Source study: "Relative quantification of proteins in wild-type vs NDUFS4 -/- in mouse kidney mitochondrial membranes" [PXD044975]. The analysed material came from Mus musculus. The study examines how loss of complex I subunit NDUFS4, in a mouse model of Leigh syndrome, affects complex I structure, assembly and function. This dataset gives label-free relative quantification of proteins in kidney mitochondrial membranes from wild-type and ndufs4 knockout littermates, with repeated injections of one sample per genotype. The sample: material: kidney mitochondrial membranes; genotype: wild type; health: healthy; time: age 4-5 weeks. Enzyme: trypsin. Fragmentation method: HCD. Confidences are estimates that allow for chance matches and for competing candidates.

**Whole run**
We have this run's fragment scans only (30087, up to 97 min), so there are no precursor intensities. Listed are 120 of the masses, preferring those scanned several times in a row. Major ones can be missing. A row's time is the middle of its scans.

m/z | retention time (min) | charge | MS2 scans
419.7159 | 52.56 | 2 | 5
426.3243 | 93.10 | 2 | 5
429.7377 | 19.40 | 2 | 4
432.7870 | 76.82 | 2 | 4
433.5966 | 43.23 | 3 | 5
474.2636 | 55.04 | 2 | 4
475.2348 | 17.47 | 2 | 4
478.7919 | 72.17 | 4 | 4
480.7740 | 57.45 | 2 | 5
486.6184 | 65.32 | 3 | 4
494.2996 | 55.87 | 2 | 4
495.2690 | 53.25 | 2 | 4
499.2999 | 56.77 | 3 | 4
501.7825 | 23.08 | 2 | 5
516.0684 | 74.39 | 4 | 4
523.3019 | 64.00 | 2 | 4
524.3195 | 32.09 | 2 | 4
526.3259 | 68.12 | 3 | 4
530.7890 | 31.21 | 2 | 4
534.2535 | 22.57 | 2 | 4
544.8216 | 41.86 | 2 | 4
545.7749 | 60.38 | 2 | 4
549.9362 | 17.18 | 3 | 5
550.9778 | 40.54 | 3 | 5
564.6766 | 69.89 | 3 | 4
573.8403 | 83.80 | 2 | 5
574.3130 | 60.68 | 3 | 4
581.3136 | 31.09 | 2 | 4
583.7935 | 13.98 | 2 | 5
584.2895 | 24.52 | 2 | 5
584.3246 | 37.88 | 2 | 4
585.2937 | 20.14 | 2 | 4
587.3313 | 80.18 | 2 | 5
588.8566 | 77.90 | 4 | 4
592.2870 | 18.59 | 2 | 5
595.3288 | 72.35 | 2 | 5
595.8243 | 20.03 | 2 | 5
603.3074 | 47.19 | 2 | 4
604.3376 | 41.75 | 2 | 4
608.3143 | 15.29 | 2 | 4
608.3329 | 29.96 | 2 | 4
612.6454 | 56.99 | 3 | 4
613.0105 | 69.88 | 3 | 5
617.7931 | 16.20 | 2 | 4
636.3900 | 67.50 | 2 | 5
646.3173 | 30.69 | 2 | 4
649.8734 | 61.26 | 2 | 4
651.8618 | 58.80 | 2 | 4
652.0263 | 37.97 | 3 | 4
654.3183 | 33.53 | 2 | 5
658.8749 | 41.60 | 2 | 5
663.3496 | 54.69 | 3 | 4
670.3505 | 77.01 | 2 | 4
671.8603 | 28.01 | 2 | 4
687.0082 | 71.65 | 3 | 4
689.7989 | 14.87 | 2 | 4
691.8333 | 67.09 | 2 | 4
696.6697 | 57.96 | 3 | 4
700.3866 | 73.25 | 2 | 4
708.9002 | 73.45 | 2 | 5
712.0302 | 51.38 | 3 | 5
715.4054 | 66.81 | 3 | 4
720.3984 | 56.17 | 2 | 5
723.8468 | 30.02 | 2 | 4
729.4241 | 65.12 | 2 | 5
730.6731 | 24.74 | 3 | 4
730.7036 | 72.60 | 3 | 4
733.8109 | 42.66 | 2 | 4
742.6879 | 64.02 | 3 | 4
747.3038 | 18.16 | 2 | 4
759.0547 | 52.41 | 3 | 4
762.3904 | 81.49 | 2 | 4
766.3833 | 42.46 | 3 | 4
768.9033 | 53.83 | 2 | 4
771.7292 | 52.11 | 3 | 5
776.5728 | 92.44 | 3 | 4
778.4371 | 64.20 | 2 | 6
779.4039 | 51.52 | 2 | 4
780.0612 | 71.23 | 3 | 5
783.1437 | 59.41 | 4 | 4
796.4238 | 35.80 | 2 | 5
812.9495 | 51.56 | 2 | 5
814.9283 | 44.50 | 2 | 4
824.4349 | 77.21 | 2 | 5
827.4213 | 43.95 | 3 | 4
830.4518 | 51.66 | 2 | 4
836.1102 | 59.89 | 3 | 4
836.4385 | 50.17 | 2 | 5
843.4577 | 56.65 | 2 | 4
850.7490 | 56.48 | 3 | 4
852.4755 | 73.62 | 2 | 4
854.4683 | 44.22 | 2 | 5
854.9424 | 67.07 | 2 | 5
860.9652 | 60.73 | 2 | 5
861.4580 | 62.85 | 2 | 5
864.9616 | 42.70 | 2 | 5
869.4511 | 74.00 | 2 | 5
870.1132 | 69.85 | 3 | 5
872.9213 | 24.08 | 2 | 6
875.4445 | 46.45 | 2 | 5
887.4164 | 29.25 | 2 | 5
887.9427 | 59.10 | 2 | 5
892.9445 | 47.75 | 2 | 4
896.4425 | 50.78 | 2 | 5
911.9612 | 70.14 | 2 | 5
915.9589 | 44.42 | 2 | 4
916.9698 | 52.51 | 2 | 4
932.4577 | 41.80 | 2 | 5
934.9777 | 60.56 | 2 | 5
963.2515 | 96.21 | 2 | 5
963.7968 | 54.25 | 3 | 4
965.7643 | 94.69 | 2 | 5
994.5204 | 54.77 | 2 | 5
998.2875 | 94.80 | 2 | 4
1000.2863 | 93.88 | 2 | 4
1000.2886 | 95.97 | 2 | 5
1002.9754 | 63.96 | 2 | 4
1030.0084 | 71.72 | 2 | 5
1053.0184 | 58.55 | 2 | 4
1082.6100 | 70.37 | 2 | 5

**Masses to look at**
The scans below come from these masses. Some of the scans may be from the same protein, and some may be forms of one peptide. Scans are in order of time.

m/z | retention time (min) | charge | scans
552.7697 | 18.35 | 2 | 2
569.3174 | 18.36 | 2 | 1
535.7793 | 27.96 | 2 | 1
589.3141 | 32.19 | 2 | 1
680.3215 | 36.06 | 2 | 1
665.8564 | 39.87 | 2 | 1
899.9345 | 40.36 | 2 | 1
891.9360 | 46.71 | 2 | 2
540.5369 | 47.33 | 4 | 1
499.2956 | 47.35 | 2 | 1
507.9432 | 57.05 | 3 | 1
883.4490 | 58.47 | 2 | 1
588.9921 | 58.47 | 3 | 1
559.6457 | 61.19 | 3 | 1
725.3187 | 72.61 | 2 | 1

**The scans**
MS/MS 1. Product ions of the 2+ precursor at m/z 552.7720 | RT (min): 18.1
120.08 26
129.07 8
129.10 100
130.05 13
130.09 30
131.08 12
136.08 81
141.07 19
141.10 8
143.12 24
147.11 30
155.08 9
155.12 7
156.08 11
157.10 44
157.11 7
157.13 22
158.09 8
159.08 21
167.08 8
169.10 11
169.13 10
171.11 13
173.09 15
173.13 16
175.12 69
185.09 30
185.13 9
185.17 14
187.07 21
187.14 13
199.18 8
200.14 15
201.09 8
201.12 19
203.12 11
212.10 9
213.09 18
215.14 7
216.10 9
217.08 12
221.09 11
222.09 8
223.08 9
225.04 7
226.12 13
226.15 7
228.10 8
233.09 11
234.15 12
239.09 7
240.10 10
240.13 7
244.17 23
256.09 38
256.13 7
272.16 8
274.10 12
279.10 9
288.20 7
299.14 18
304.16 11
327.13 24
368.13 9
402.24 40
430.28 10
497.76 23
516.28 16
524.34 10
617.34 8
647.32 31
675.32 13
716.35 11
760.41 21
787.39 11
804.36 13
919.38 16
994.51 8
What it could be:
* ADSAIMNPASK (99%)
Protein: Clathrin heavy chain 1 (Cltc, Q68FD5)
Interpreted peaks:
m/z 129.10: y1-18
m/z 130.09: y1-17
m/z 147.11: y1
m/z 159.08: a2
m/z 187.07: b2
m/z 234.15: y2
m/z 256.09: b3-18
m/z 256.13: int. PAS
m/z 272.16: int. SAI
m/z 274.10: b3
m/z 327.13: b4-18
m/z 402.24: y4
m/z 516.28: y5
m/z 647.32: y6
m/z 760.41: y7

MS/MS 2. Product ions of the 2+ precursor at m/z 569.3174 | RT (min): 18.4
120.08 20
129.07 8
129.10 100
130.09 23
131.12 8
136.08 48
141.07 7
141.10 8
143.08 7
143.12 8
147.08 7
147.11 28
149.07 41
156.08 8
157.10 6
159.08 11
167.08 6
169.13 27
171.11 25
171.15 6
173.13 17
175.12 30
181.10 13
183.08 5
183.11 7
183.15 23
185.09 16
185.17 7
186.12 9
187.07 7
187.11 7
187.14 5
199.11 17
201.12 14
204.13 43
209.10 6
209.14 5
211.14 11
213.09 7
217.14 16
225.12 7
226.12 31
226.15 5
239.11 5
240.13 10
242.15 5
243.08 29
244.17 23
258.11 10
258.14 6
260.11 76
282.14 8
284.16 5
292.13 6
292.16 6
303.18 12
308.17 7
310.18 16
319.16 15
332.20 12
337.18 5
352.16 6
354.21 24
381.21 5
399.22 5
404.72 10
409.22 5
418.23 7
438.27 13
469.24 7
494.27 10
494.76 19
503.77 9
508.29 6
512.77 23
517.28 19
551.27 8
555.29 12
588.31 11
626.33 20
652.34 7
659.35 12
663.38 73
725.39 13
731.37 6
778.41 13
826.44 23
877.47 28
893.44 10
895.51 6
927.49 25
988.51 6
What it could be:
* LPTTVAHVDGK (99%)
Protein: Glutathione S-transferase kappa 1 (Gstk1, Q9DCM2)
Interpreted peaks:
m/z 129.10: y1-18
m/z 130.09: y1-17
m/z 147.11: y1
m/z 183.15: a2
m/z 186.12: y2-18
m/z 187.11: y2-17
m/z 204.13: y2
m/z 211.14: b2
m/z 308.17: int. VAH
m/z 319.16: y3
m/z 352.16: int. HVD
m/z 399.22: int. PTTV
m/z 404.72: y8-18(2+)
m/z 409.22: int. TVAH
m/z 418.23: y4
m/z 503.77: y10-18(2+)
m/z 512.77: y10(2+)
m/z 555.29: y5
m/z 626.33: y6
m/z 725.39: y7
m/z 826.44: y8
m/z 927.49: y9

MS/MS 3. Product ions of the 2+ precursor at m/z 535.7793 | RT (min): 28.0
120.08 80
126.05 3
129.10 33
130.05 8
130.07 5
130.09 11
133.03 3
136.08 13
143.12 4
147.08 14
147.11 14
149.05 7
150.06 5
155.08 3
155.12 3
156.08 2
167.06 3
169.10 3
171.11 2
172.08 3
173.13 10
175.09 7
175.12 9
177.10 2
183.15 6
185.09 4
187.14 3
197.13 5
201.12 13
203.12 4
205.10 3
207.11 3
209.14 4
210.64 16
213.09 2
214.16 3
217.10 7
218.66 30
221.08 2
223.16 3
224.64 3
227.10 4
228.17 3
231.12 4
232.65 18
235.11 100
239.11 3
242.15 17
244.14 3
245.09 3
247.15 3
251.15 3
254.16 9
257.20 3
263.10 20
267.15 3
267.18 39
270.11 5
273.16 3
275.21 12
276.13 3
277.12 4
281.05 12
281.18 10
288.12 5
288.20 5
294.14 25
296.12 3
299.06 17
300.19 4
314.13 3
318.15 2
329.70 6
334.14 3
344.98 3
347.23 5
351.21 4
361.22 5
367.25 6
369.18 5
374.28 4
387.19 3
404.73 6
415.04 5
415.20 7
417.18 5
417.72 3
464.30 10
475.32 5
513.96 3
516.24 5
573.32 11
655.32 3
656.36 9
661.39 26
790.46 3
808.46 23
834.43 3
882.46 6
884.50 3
What it could be:
* DFFGETVKK (99%)
Protein: Glutathione S-transferase kappa 1 (Gstk1, Q9DCM2)
Interpreted peaks:
m/z 120.08: imm(F)
m/z 129.10: y1-18
m/z 130.09: y1-17
m/z 147.11: y1
m/z 235.11: a2
m/z 245.09: b2-18
m/z 257.20: y2-18
m/z 263.10: b2
m/z 270.11: int. GET-18
m/z 275.21: y2
m/z 288.12: int. GET
m/z 334.14: int. FGE
m/z 374.28: y3
m/z 387.19: int. GETV
m/z 404.73: y7(2+)
m/z 475.32: y4
m/z 661.39: y6
m/z 808.46: y7
Probable second peptide in the scan: LPRPPPPEM[Oxidation]PESLK (3+, m/z 535.29): y3 347.23, b3 367.25, b4 464.30, y5 573.32, b8 884.50

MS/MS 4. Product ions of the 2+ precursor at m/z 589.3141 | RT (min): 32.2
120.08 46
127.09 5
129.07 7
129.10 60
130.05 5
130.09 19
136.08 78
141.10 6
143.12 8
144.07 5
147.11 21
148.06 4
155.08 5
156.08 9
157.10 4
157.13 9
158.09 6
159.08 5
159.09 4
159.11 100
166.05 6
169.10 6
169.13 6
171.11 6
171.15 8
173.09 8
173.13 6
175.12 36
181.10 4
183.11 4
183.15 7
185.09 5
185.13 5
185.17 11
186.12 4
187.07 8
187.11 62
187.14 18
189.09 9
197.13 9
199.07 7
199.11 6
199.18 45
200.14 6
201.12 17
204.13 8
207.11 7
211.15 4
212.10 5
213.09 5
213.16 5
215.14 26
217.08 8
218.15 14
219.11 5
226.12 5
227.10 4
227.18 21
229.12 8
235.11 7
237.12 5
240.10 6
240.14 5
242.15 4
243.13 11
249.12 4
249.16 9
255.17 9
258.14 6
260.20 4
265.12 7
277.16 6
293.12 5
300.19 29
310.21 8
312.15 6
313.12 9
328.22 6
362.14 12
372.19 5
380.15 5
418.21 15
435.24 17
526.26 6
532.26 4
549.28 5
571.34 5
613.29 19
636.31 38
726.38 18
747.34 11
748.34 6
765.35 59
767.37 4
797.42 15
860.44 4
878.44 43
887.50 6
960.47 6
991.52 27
What it could be:
* SVLLESNPYR (99%)
Protein: Clathrin heavy chain 1 (Cltc, Q68FD5)
Interpreted peaks:
m/z 136.08: imm(Y)
m/z 158.09: y1-17
m/z 159.11: a2
m/z 169.10: b2-18
m/z 175.12: y1
m/z 185.17: int. VL-28
m/z 187.11: b2
m/z 189.09: int. ES-28
m/z 199.07: int. ES-18
m/z 199.18: int. LL-28
m/z 212.10: int. NP
m/z 213.16: int. VL
m/z 215.14: int. LE-28
m/z 217.08: int. ES
m/z 227.18: int. LL
m/z 243.13: int. LE
m/z 300.19: b3
m/z 418.21: y3-17
m/z 435.24: y3
m/z 532.26: y4-17
m/z 636.31: y5
m/z 747.34: y6-18
m/z 765.35: y6
m/z 878.44: y7
m/z 991.52: y8

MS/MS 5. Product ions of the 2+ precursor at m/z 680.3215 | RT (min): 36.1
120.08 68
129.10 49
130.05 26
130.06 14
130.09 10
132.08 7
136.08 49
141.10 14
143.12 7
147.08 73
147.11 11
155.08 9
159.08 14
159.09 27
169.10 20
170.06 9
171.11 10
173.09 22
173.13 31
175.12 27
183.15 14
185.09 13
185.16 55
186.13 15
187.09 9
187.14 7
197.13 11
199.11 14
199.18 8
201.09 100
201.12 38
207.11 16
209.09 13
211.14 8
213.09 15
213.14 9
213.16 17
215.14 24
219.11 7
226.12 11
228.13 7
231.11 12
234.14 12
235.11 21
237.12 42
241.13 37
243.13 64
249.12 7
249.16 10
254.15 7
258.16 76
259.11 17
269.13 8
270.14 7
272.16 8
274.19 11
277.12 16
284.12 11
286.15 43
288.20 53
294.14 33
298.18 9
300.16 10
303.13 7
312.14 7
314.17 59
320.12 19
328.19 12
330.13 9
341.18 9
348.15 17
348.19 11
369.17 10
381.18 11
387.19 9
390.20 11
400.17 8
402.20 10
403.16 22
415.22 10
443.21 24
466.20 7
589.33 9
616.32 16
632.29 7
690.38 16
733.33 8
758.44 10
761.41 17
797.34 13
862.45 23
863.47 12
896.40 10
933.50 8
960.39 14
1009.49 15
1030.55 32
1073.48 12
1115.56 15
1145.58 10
What it could be: unidentified

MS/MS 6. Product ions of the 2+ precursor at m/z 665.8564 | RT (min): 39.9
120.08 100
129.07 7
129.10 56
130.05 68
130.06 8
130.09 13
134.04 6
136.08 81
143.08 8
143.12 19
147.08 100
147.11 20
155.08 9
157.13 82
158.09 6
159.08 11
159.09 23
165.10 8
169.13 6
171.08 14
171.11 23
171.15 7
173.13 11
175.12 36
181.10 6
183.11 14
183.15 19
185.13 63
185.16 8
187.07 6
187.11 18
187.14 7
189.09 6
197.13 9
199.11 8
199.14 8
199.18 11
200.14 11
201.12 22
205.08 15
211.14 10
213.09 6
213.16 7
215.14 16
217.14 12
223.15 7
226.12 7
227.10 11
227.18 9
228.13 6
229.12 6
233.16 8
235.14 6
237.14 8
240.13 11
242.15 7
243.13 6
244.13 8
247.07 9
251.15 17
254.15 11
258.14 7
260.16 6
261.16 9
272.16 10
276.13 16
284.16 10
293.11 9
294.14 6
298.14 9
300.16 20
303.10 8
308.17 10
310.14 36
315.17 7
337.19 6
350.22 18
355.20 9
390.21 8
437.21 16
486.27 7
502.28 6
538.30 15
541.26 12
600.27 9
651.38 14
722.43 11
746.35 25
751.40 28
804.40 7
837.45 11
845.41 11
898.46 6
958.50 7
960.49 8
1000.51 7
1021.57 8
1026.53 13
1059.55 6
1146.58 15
What it could be:
* LASTLVHLGEYQ (99%)
Protein: Clathrin heavy chain 1 (Cltc, Q68FD5)
Interpreted peaks:
m/z 129.07: y1-18
m/z 130.05: y1-17
m/z 136.08: imm(Y)
m/z 147.08: y1
m/z 157.13: a2
m/z 185.13: b2
m/z 254.15: b3-18
m/z 272.16: b3
m/z 293.11: y2-17
m/z 300.16: int. LGE
m/z 308.17: int. HLG
m/z 310.14: y2
m/z 350.22: int. LVH
m/z 355.20: b4-18
m/z 437.21: int. HLGE
m/z 502.28: b10-18(2+)
m/z 722.43: b7
m/z 746.35: y6
m/z 845.41: y7
m/z 958.50: y8
m/z 1021.57: b10
m/z 1059.55: y9
m/z 1146.58: y10

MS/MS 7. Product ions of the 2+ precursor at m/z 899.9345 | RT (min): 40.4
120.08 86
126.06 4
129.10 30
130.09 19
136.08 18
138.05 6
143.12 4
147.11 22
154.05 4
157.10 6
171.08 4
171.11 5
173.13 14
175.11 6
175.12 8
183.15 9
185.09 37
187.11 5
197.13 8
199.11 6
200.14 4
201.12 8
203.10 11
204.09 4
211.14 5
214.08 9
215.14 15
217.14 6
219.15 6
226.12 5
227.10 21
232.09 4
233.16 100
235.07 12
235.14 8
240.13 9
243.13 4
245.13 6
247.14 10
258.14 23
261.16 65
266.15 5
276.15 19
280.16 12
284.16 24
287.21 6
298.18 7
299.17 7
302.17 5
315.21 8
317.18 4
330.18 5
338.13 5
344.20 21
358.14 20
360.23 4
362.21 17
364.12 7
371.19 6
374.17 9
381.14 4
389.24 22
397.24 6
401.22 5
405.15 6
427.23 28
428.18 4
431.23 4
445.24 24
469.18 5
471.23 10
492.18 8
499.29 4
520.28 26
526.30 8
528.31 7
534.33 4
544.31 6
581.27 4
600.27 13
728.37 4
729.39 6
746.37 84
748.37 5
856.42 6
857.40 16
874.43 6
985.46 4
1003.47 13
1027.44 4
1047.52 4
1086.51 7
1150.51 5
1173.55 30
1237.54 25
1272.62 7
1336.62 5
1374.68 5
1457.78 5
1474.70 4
What it could be:
* FLTTVSM[Oxidation]EQPEMLEK (99%)
Protein: Glutathione S-transferase kappa 1 (Gstk1, Q9DCM2)
Interpreted peaks:
m/z 120.08: imm(F)
m/z 129.10: y1-18
m/z 130.09: y1-17
m/z 147.11: y1
m/z 173.13: int. TV-28
m/z 175.11: int. TT-28
m/z 185.09: int. TT-18
m/z 187.11: int. VS
m/z 197.13: int. LT-18
m/z 199.11: int. PE-28
m/z 201.12: int. TV
m/z 203.10: int. TT
m/z 215.14: int. LT
m/z 217.14: int. ML-28
m/z 226.12: int. QP
m/z 227.10: int. PE
m/z 233.16: a2
m/z 235.07: int. SM[Oxidation]
m/z 243.13: int. LE
m/z 245.13: int. ML
m/z 258.14: y2-18
m/z 261.16: b2
m/z 276.15: y2
m/z 284.16: int. TTV-18
m/z 302.17: int. TTV
m/z 344.20: b3-18
m/z 358.14: int. PEM
m/z 362.21: b3
m/z 364.12: int. SM[Oxidation]E
m/z 374.17: int. EML
m/z 389.24: y3
m/z 405.15: int. M[Oxidation]EQ
m/z 445.24: b4-18
m/z 471.23: int. PEML
m/z 492.18: int. SM[Oxidation]EQ
m/z 520.28: y4
m/z 544.31: b5-18
m/z 600.27: int. PEMLE
m/z 728.37: y6-18
m/z 746.37: y6
m/z 856.42: y7-18
m/z 857.40: y7-17
m/z 874.43: y7
m/z 985.46: y8-18
m/z 1003.47: y8
m/z 1086.51: y9-64
m/z 1150.51: y9
m/z 1173.55: y10-64
m/z 1237.54: y10
m/z 1336.62: y11
m/z 1474.70: y13-64

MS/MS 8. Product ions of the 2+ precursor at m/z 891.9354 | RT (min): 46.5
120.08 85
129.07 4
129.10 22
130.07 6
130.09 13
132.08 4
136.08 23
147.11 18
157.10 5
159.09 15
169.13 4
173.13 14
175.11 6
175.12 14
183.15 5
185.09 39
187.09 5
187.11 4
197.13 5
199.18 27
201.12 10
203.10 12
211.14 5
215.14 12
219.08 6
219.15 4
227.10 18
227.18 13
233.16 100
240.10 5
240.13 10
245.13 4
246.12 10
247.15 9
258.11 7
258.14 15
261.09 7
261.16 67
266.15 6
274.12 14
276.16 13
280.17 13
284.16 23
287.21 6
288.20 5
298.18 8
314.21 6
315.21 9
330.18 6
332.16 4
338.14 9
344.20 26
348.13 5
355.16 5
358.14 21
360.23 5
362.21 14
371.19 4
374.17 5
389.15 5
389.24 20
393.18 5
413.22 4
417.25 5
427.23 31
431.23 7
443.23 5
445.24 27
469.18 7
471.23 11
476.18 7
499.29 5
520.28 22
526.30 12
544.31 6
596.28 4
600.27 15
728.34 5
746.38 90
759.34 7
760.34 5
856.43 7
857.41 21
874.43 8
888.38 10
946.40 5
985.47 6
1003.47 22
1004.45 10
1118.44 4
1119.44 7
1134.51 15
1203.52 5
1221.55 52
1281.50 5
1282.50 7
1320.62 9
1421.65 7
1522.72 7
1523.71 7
Against scan 7, this peptide measures about 16.00 Da lighter. Recurring here: scan 7's b3, y1, y2, y3, y4, y6, y7 and y8. Shifted by that mass: that scan's y9 to 1134.51, y10 to 1221.55, y11 to 1320.62.
What it could be:
* FLTTVSMEQPEMLEK (99%)
Protein: Glutathione S-transferase kappa 1 (Gstk1, Q9DCM2)
Interpreted peaks:
m/z 120.08: imm(F)
m/z 129.10: y1-18
m/z 130.09: y1-17
m/z 147.11: y1
m/z 173.13: int. TV-28
m/z 175.11: int. TT-28
m/z 185.09: int. TT-18
m/z 187.11: int. VS
m/z 197.13: int. LT-18
m/z 201.12: int. TV
m/z 203.10: int. TT
m/z 215.14: int. LT
m/z 219.08: int. SM
m/z 227.10: int. PE
m/z 233.16: a2
m/z 240.10: int. EQ-18
m/z 245.13: int. ML
m/z 258.11: int. EQ
m/z 258.14: y2-18
m/z 261.09: int. ME
m/z 261.16: b2
m/z 276.16: y2
m/z 344.20: b3-18
m/z 348.13: int. SME
m/z 355.16: int. EQP
m/z 358.14: int. PEM
m/z 362.21: b3
m/z 374.17: int. EML
m/z 389.15: int. MEQ
m/z 389.24: y3
m/z 445.24: b4-18
m/z 471.23: int. PEML
m/z 476.18: int. SMEQ
m/z 520.28: y4
m/z 544.31: b5-18
m/z 600.27: int. PEMLE
m/z 746.38: y6
m/z 856.43: y7-18
m/z 857.41: y7-17
m/z 874.43: y7
m/z 985.47: y8-18
m/z 1003.47: y8
m/z 1134.51: y9
m/z 1221.55: y10
m/z 1320.62: y11
m/z 1421.65: y12
m/z 1522.72: y13

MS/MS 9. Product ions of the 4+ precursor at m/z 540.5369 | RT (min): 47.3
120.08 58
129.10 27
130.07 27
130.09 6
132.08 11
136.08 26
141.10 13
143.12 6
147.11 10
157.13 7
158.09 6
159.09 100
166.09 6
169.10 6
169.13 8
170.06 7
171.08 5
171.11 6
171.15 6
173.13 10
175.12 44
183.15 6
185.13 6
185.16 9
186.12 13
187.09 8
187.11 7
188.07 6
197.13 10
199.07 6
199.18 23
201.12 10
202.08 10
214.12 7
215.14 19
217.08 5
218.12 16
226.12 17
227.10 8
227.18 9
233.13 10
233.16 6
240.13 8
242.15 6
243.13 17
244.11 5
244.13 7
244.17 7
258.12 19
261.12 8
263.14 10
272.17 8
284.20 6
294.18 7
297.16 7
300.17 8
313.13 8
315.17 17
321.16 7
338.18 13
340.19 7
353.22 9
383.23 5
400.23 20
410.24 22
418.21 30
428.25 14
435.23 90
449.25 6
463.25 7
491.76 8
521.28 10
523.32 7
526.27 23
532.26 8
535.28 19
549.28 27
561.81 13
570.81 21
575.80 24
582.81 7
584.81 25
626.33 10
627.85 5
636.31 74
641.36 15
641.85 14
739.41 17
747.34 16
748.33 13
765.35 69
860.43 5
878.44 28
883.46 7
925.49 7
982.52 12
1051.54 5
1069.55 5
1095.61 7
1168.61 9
Relative to scan 4, this peptide measures about 981.50 Da heavier. Shared peaks include scan 4's y1, y3, y5, y6 and y7. Moved by the same mass: scan 4's b2 to 1168.61 (b10 here).
What it could be:
* RKDPELWGSVLLESNPYR (99%)
Protein: Clathrin heavy chain 1 (Cltc, Q68FD5)
Interpreted peaks:
m/z 136.08: imm(Y)
m/z 158.09: y1-17
m/z 159.09: imm(W)
m/z 169.10: int. SV-18
m/z 175.12: y1
m/z 187.11: int. SV
m/z 199.07: int. ES-18
m/z 199.18: int. LL-28
m/z 202.08: int. SN
m/z 215.14: int. EL-28
m/z 217.08: int. ES
m/z 218.12: y3(2+)
m/z 227.10: int. PE
m/z 227.18: int. LL
m/z 233.13: int. PY-28
m/z 243.13: int. EL
m/z 244.11: int. WG
m/z 244.13: int. KD
m/z 261.12: int. PY
m/z 272.17: int. LW-28
m/z 300.17: int. LW
m/z 321.16: y2-17
m/z 338.18: y2
m/z 340.19: int. PEL
m/z 400.23: b3
m/z 418.21: y3-17
m/z 435.23: y3
m/z 463.25: b7(2+)
m/z 491.76: b8(2+)
m/z 526.27: b9-18(2+)
m/z 532.26: y4-17
m/z 535.28: b9(2+)
m/z 549.28: y4
m/z 575.80: b10-18(2+)
m/z 584.81: b10(2+)
m/z 626.33: b5
m/z 636.31: y5
m/z 641.36: b11(2+)
m/z 739.41: b6
m/z 747.34: y6-18
m/z 748.33: y6-17
m/z 765.35: y6
m/z 860.43: y7-18
m/z 878.44: y7
m/z 925.49: b7
m/z 982.52: b8
m/z 1051.54: b9-18
m/z 1069.55: b9
m/z 1168.61: b10

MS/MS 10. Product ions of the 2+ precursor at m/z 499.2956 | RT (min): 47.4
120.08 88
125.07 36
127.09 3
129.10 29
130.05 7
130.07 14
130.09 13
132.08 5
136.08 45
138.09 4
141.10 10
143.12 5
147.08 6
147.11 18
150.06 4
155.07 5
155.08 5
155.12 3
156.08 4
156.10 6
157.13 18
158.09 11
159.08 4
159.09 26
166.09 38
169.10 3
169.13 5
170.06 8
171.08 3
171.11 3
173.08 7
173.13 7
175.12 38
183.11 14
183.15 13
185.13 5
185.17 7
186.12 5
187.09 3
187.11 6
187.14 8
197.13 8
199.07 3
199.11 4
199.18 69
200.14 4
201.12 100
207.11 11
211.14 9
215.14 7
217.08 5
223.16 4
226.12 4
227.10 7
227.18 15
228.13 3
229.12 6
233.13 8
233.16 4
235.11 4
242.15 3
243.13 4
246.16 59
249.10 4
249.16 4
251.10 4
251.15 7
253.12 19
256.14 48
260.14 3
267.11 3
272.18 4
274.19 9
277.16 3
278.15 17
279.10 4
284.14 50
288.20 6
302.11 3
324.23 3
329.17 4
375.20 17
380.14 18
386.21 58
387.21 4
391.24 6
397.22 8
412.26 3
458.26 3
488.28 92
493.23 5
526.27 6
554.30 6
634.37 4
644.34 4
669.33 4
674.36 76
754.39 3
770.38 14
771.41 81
What it could be:
* LLPWLEAR (99%)
Protein: Clathrin heavy chain 1 (Cltc, Q68FD5)
Interpreted peaks:
m/z 158.09: y1-17
m/z 159.09: imm(W)
m/z 175.12: y1
m/z 199.18: a2
m/z 227.18: b2
m/z 246.16: y2
m/z 324.23: b3
m/z 329.17: y5-17(2+)
m/z 375.20: y3
m/z 386.21: y6(2+)
m/z 397.22: int. LPW
m/z 488.28: y4
m/z 526.27: int. PWLE
m/z 674.36: y5
m/z 754.39: y6-17
m/z 771.41: y6

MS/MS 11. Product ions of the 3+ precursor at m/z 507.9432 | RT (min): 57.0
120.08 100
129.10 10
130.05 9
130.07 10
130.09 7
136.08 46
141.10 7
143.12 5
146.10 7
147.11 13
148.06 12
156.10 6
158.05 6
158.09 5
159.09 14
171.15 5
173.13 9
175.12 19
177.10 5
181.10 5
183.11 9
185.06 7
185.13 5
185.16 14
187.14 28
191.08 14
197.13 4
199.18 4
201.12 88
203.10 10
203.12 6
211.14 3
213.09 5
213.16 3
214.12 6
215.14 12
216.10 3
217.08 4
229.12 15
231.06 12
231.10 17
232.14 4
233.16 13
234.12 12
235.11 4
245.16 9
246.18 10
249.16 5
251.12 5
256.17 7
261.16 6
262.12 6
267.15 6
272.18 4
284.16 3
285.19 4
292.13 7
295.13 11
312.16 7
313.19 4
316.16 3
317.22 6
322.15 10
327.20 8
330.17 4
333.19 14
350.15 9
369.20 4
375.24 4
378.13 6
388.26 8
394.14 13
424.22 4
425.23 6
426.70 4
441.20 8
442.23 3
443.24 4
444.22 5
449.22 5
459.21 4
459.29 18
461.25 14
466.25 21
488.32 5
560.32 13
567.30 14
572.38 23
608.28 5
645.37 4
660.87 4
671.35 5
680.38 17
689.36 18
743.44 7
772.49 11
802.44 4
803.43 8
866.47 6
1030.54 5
What it could be:
* DITEYQSILAAAVK (99%)
Protein: Glutathione S-transferase kappa 1 (Gstk1, Q9DCM2)
Interpreted peaks:
m/z 129.10: y1-18
m/z 130.09: y1-17
m/z 136.08: imm(Y)
m/z 147.11: y1
m/z 201.12: a2
m/z 214.12: int. AAA
m/z 229.12: b2
m/z 246.18: y2
m/z 256.17: int. LAA
m/z 312.16: b3-18
m/z 313.19: int. AAAV
m/z 317.22: y3
m/z 327.20: int. LAAA
m/z 330.17: b3
m/z 388.26: y4
m/z 441.20: b4-18
m/z 459.21: b4
m/z 459.29: y5
m/z 572.38: y6
m/z 772.49: y8

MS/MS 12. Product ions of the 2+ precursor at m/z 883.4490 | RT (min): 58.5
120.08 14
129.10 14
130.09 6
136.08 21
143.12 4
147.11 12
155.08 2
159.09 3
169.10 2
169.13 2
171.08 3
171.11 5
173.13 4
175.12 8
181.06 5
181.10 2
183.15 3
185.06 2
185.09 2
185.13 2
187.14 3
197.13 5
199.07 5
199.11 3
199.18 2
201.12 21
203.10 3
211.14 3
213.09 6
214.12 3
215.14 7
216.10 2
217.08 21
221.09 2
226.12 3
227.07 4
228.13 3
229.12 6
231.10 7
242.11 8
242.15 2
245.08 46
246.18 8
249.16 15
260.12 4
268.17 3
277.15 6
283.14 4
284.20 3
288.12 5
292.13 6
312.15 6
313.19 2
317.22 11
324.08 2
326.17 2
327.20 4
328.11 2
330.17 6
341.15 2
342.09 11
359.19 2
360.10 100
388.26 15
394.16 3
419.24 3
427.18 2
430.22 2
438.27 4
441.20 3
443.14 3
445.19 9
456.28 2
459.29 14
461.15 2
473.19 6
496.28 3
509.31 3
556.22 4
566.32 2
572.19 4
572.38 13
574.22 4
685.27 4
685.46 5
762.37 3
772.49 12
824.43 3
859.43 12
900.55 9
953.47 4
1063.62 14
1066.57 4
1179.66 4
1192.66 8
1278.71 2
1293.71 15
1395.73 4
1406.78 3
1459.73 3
Against scan 11, the neutral mass is about 244.08 Da heavier. Shared peaks include that scan's y1, y2, y3, y4, y5, y6 and y8. Shifted by that mass: that scan's b2 to 473.19 (b4 here).
What it could be:
* DEDITEYQSILAAAVK (99%)
Protein: Glutathione S-transferase kappa 1 (Gstk1, Q9DCM2)
Interpreted peaks:
m/z 129.10: y1-18
m/z 130.09: y1-17
m/z 136.08: imm(Y)
m/z 143.12: int. AV-28
m/z 147.11: y1
m/z 171.11: int. AV
m/z 173.13: int. SI-28
m/z 185.13: int. LA
m/z 187.14: int. IT-28
m/z 197.13: int. IT-18
m/z 201.12: int. SI
m/z 203.10: int. TE-28
m/z 213.09: int. TE-18
m/z 214.12: int. AAA
m/z 215.14: int. IT
m/z 216.10: int. QS
m/z 217.08: a2
m/z 227.07: b2-18
m/z 229.12: int. DI
m/z 231.10: int. TE
m/z 242.15: int. AAV
m/z 245.08: b2
m/z 246.18: y2
m/z 292.13: int. YQ
m/z 312.15: int. DIT-18
m/z 313.19: int. AAAV
m/z 317.22: y3
m/z 327.20: int. LAAA
m/z 330.17: int. DIT
m/z 342.09: b3-18
m/z 360.10: b3
m/z 388.26: y4
m/z 394.16: int. TEY
m/z 445.19: a4
m/z 459.29: y5
m/z 473.19: b4
m/z 556.22: b5-18
m/z 572.38: y6
m/z 685.27: b6-18
m/z 685.46: y7
m/z 772.49: y8
m/z 900.55: y9
m/z 1063.62: y10
m/z 1192.66: y11
m/z 1293.71: y12
m/z 1406.78: y13

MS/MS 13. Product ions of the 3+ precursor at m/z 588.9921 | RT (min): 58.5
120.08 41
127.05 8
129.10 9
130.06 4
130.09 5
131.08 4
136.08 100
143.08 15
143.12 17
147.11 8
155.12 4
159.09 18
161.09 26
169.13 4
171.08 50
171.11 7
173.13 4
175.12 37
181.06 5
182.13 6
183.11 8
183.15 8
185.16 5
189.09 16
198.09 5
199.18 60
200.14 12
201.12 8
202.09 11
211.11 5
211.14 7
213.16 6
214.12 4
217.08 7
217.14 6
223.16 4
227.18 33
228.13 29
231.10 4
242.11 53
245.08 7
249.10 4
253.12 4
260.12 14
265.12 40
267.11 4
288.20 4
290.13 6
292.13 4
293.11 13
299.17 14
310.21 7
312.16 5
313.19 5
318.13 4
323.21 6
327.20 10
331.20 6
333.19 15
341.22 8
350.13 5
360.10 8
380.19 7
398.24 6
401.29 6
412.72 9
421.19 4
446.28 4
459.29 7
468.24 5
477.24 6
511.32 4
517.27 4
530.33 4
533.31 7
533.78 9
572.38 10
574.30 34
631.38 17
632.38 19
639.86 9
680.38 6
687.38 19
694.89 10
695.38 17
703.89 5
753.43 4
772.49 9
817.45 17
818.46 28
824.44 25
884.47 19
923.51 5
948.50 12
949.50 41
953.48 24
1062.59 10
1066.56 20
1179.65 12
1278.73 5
What it could be:
* TSAVQVLIEHIGNLDR (99%)
Protein: Clathrin heavy chain 1 (Cltc, Q68FD5)
Interpreted peaks:
m/z 161.09: a2
m/z 171.08: b2-18
m/z 175.12: y1
m/z 189.09: b2
m/z 242.11: b3-18
m/z 260.12: b3
m/z 299.17: int. AVQ
m/z 327.20: int. VQV
m/z 341.22: int. QVL
m/z 380.19: int. IEH
m/z 398.24: int. AVQV
m/z 412.72: y7(2+)
m/z 468.24: y8-18(2+)
m/z 477.24: y8(2+)
m/z 517.27: y4
m/z 533.78: y9(2+)
m/z 574.30: y5
m/z 639.86: y11(2+)
m/z 687.38: y6
m/z 694.89: y12-18(2+)
m/z 695.38: y12-17(2+)
m/z 703.89: y12(2+)
m/z 753.43: y13(2+)
m/z 824.44: y7
m/z 923.51: b9-18
m/z 953.48: y8
m/z 1066.56: y9
m/z 1179.65: y10
m/z 1278.73: y11

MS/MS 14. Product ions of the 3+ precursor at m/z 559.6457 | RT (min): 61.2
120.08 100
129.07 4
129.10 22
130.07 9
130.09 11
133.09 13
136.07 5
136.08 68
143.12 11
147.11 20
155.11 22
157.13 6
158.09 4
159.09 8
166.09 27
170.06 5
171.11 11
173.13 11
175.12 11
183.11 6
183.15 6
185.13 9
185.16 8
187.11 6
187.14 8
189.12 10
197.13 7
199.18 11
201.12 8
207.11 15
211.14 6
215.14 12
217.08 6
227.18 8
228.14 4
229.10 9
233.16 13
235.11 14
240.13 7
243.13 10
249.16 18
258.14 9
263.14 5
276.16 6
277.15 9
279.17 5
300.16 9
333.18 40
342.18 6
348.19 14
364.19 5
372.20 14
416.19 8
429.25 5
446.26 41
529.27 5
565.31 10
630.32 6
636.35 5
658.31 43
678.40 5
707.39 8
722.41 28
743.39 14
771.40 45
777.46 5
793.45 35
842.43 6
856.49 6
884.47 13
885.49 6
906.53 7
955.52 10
What it could be:
* GSDRLELLAYLLGEK (99%)
Protein: Glutathione S-transferase kappa 1 (Gstk1, Q9DCM2)
Interpreted peaks:
m/z 129.10: y1-18
m/z 130.09: y1-17
m/z 136.08: imm(Y)
m/z 147.11: y1
m/z 258.14: y2-18
m/z 276.16: y2
m/z 300.16: int. LGE
m/z 333.18: y3
m/z 348.19: int. LAY
m/z 416.19: b4
m/z 446.26: y4
m/z 529.27: b5
m/z 630.32: a6
m/z 658.31: b6
m/z 722.41: y6
m/z 771.40: b7
m/z 793.45: y7
m/z 906.53: y8
m/z 955.52: b9

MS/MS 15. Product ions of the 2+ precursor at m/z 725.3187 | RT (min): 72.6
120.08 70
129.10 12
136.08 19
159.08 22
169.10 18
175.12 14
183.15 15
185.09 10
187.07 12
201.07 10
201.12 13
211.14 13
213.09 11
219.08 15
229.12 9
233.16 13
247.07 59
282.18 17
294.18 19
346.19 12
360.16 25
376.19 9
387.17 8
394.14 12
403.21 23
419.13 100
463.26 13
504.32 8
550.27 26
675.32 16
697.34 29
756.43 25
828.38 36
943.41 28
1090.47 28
What it could be:
* MDIFDMFFGGGGR (99%)
Protein: DnaJ homolog subfamily A member 1 (Dnaja1, P63037) (or a close relative)
Interpreted peaks:
m/z 120.08: imm(F)
m/z 175.12: y1
m/z 201.12: int. DI-28
m/z 219.08: a2
m/z 229.12: int. DI
m/z 247.07: b2
m/z 346.19: y4
m/z 360.16: b3
m/z 376.19: int. DIF
m/z 394.14: int. FDM
m/z 403.21: y5
m/z 550.27: y6
m/z 697.34: y7
m/z 828.38: y8
m/z 943.41: y9
m/z 1090.47: y10

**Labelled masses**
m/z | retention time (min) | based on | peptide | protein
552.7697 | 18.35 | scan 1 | ADSAIMNPASK | Cltc
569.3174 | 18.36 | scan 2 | LPTTVAHVDGK | Gstk1
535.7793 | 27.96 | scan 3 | DFFGETVKK | Gstk1
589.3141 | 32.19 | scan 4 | SVLLESNPYR | Cltc
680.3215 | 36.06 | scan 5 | unassigned | -
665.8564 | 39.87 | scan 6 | LASTLVHLGEYQ | Cltc
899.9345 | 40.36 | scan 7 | FLTTVSM[Oxidation]EQPEMLEK | Gstk1
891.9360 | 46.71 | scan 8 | FLTTVSMEQPEMLEK | Gstk1
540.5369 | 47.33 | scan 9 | RKDPELWGSVLLESNPYR | Cltc
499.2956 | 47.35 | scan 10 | LLPWLEAR | Cltc
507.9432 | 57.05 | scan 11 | DITEYQSILAAAVK | Gstk1
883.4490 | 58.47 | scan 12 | DEDITEYQSILAAAVK | Gstk1
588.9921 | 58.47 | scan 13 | TSAVQVLIEHIGNLDR | Cltc
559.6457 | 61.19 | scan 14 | GSDRLELLAYLLGEK | Gstk1
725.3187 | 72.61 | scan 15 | MDIFDMFFGGGGR | Dnaja1 (or a close relative)

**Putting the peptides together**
- Scans 1, 4, 6, 9, 10 and 13: 6 peptides of Clathrin heavy chain 1 (Cltc, Q68FD5). These scans cover residues 68-78, 858-865, 950-967, 1079-1094 and 1227-1238 of its 1675 residues.
- Scans 2, 3, 7, 8, 11, 12 and 14: 6 peptides of Glutathione S-transferase kappa 1 (Gstk1, Q9DCM2). These scans cover residues 86-94, 102-116, 129-144, 183-193 and 199-213 of its 226 residues.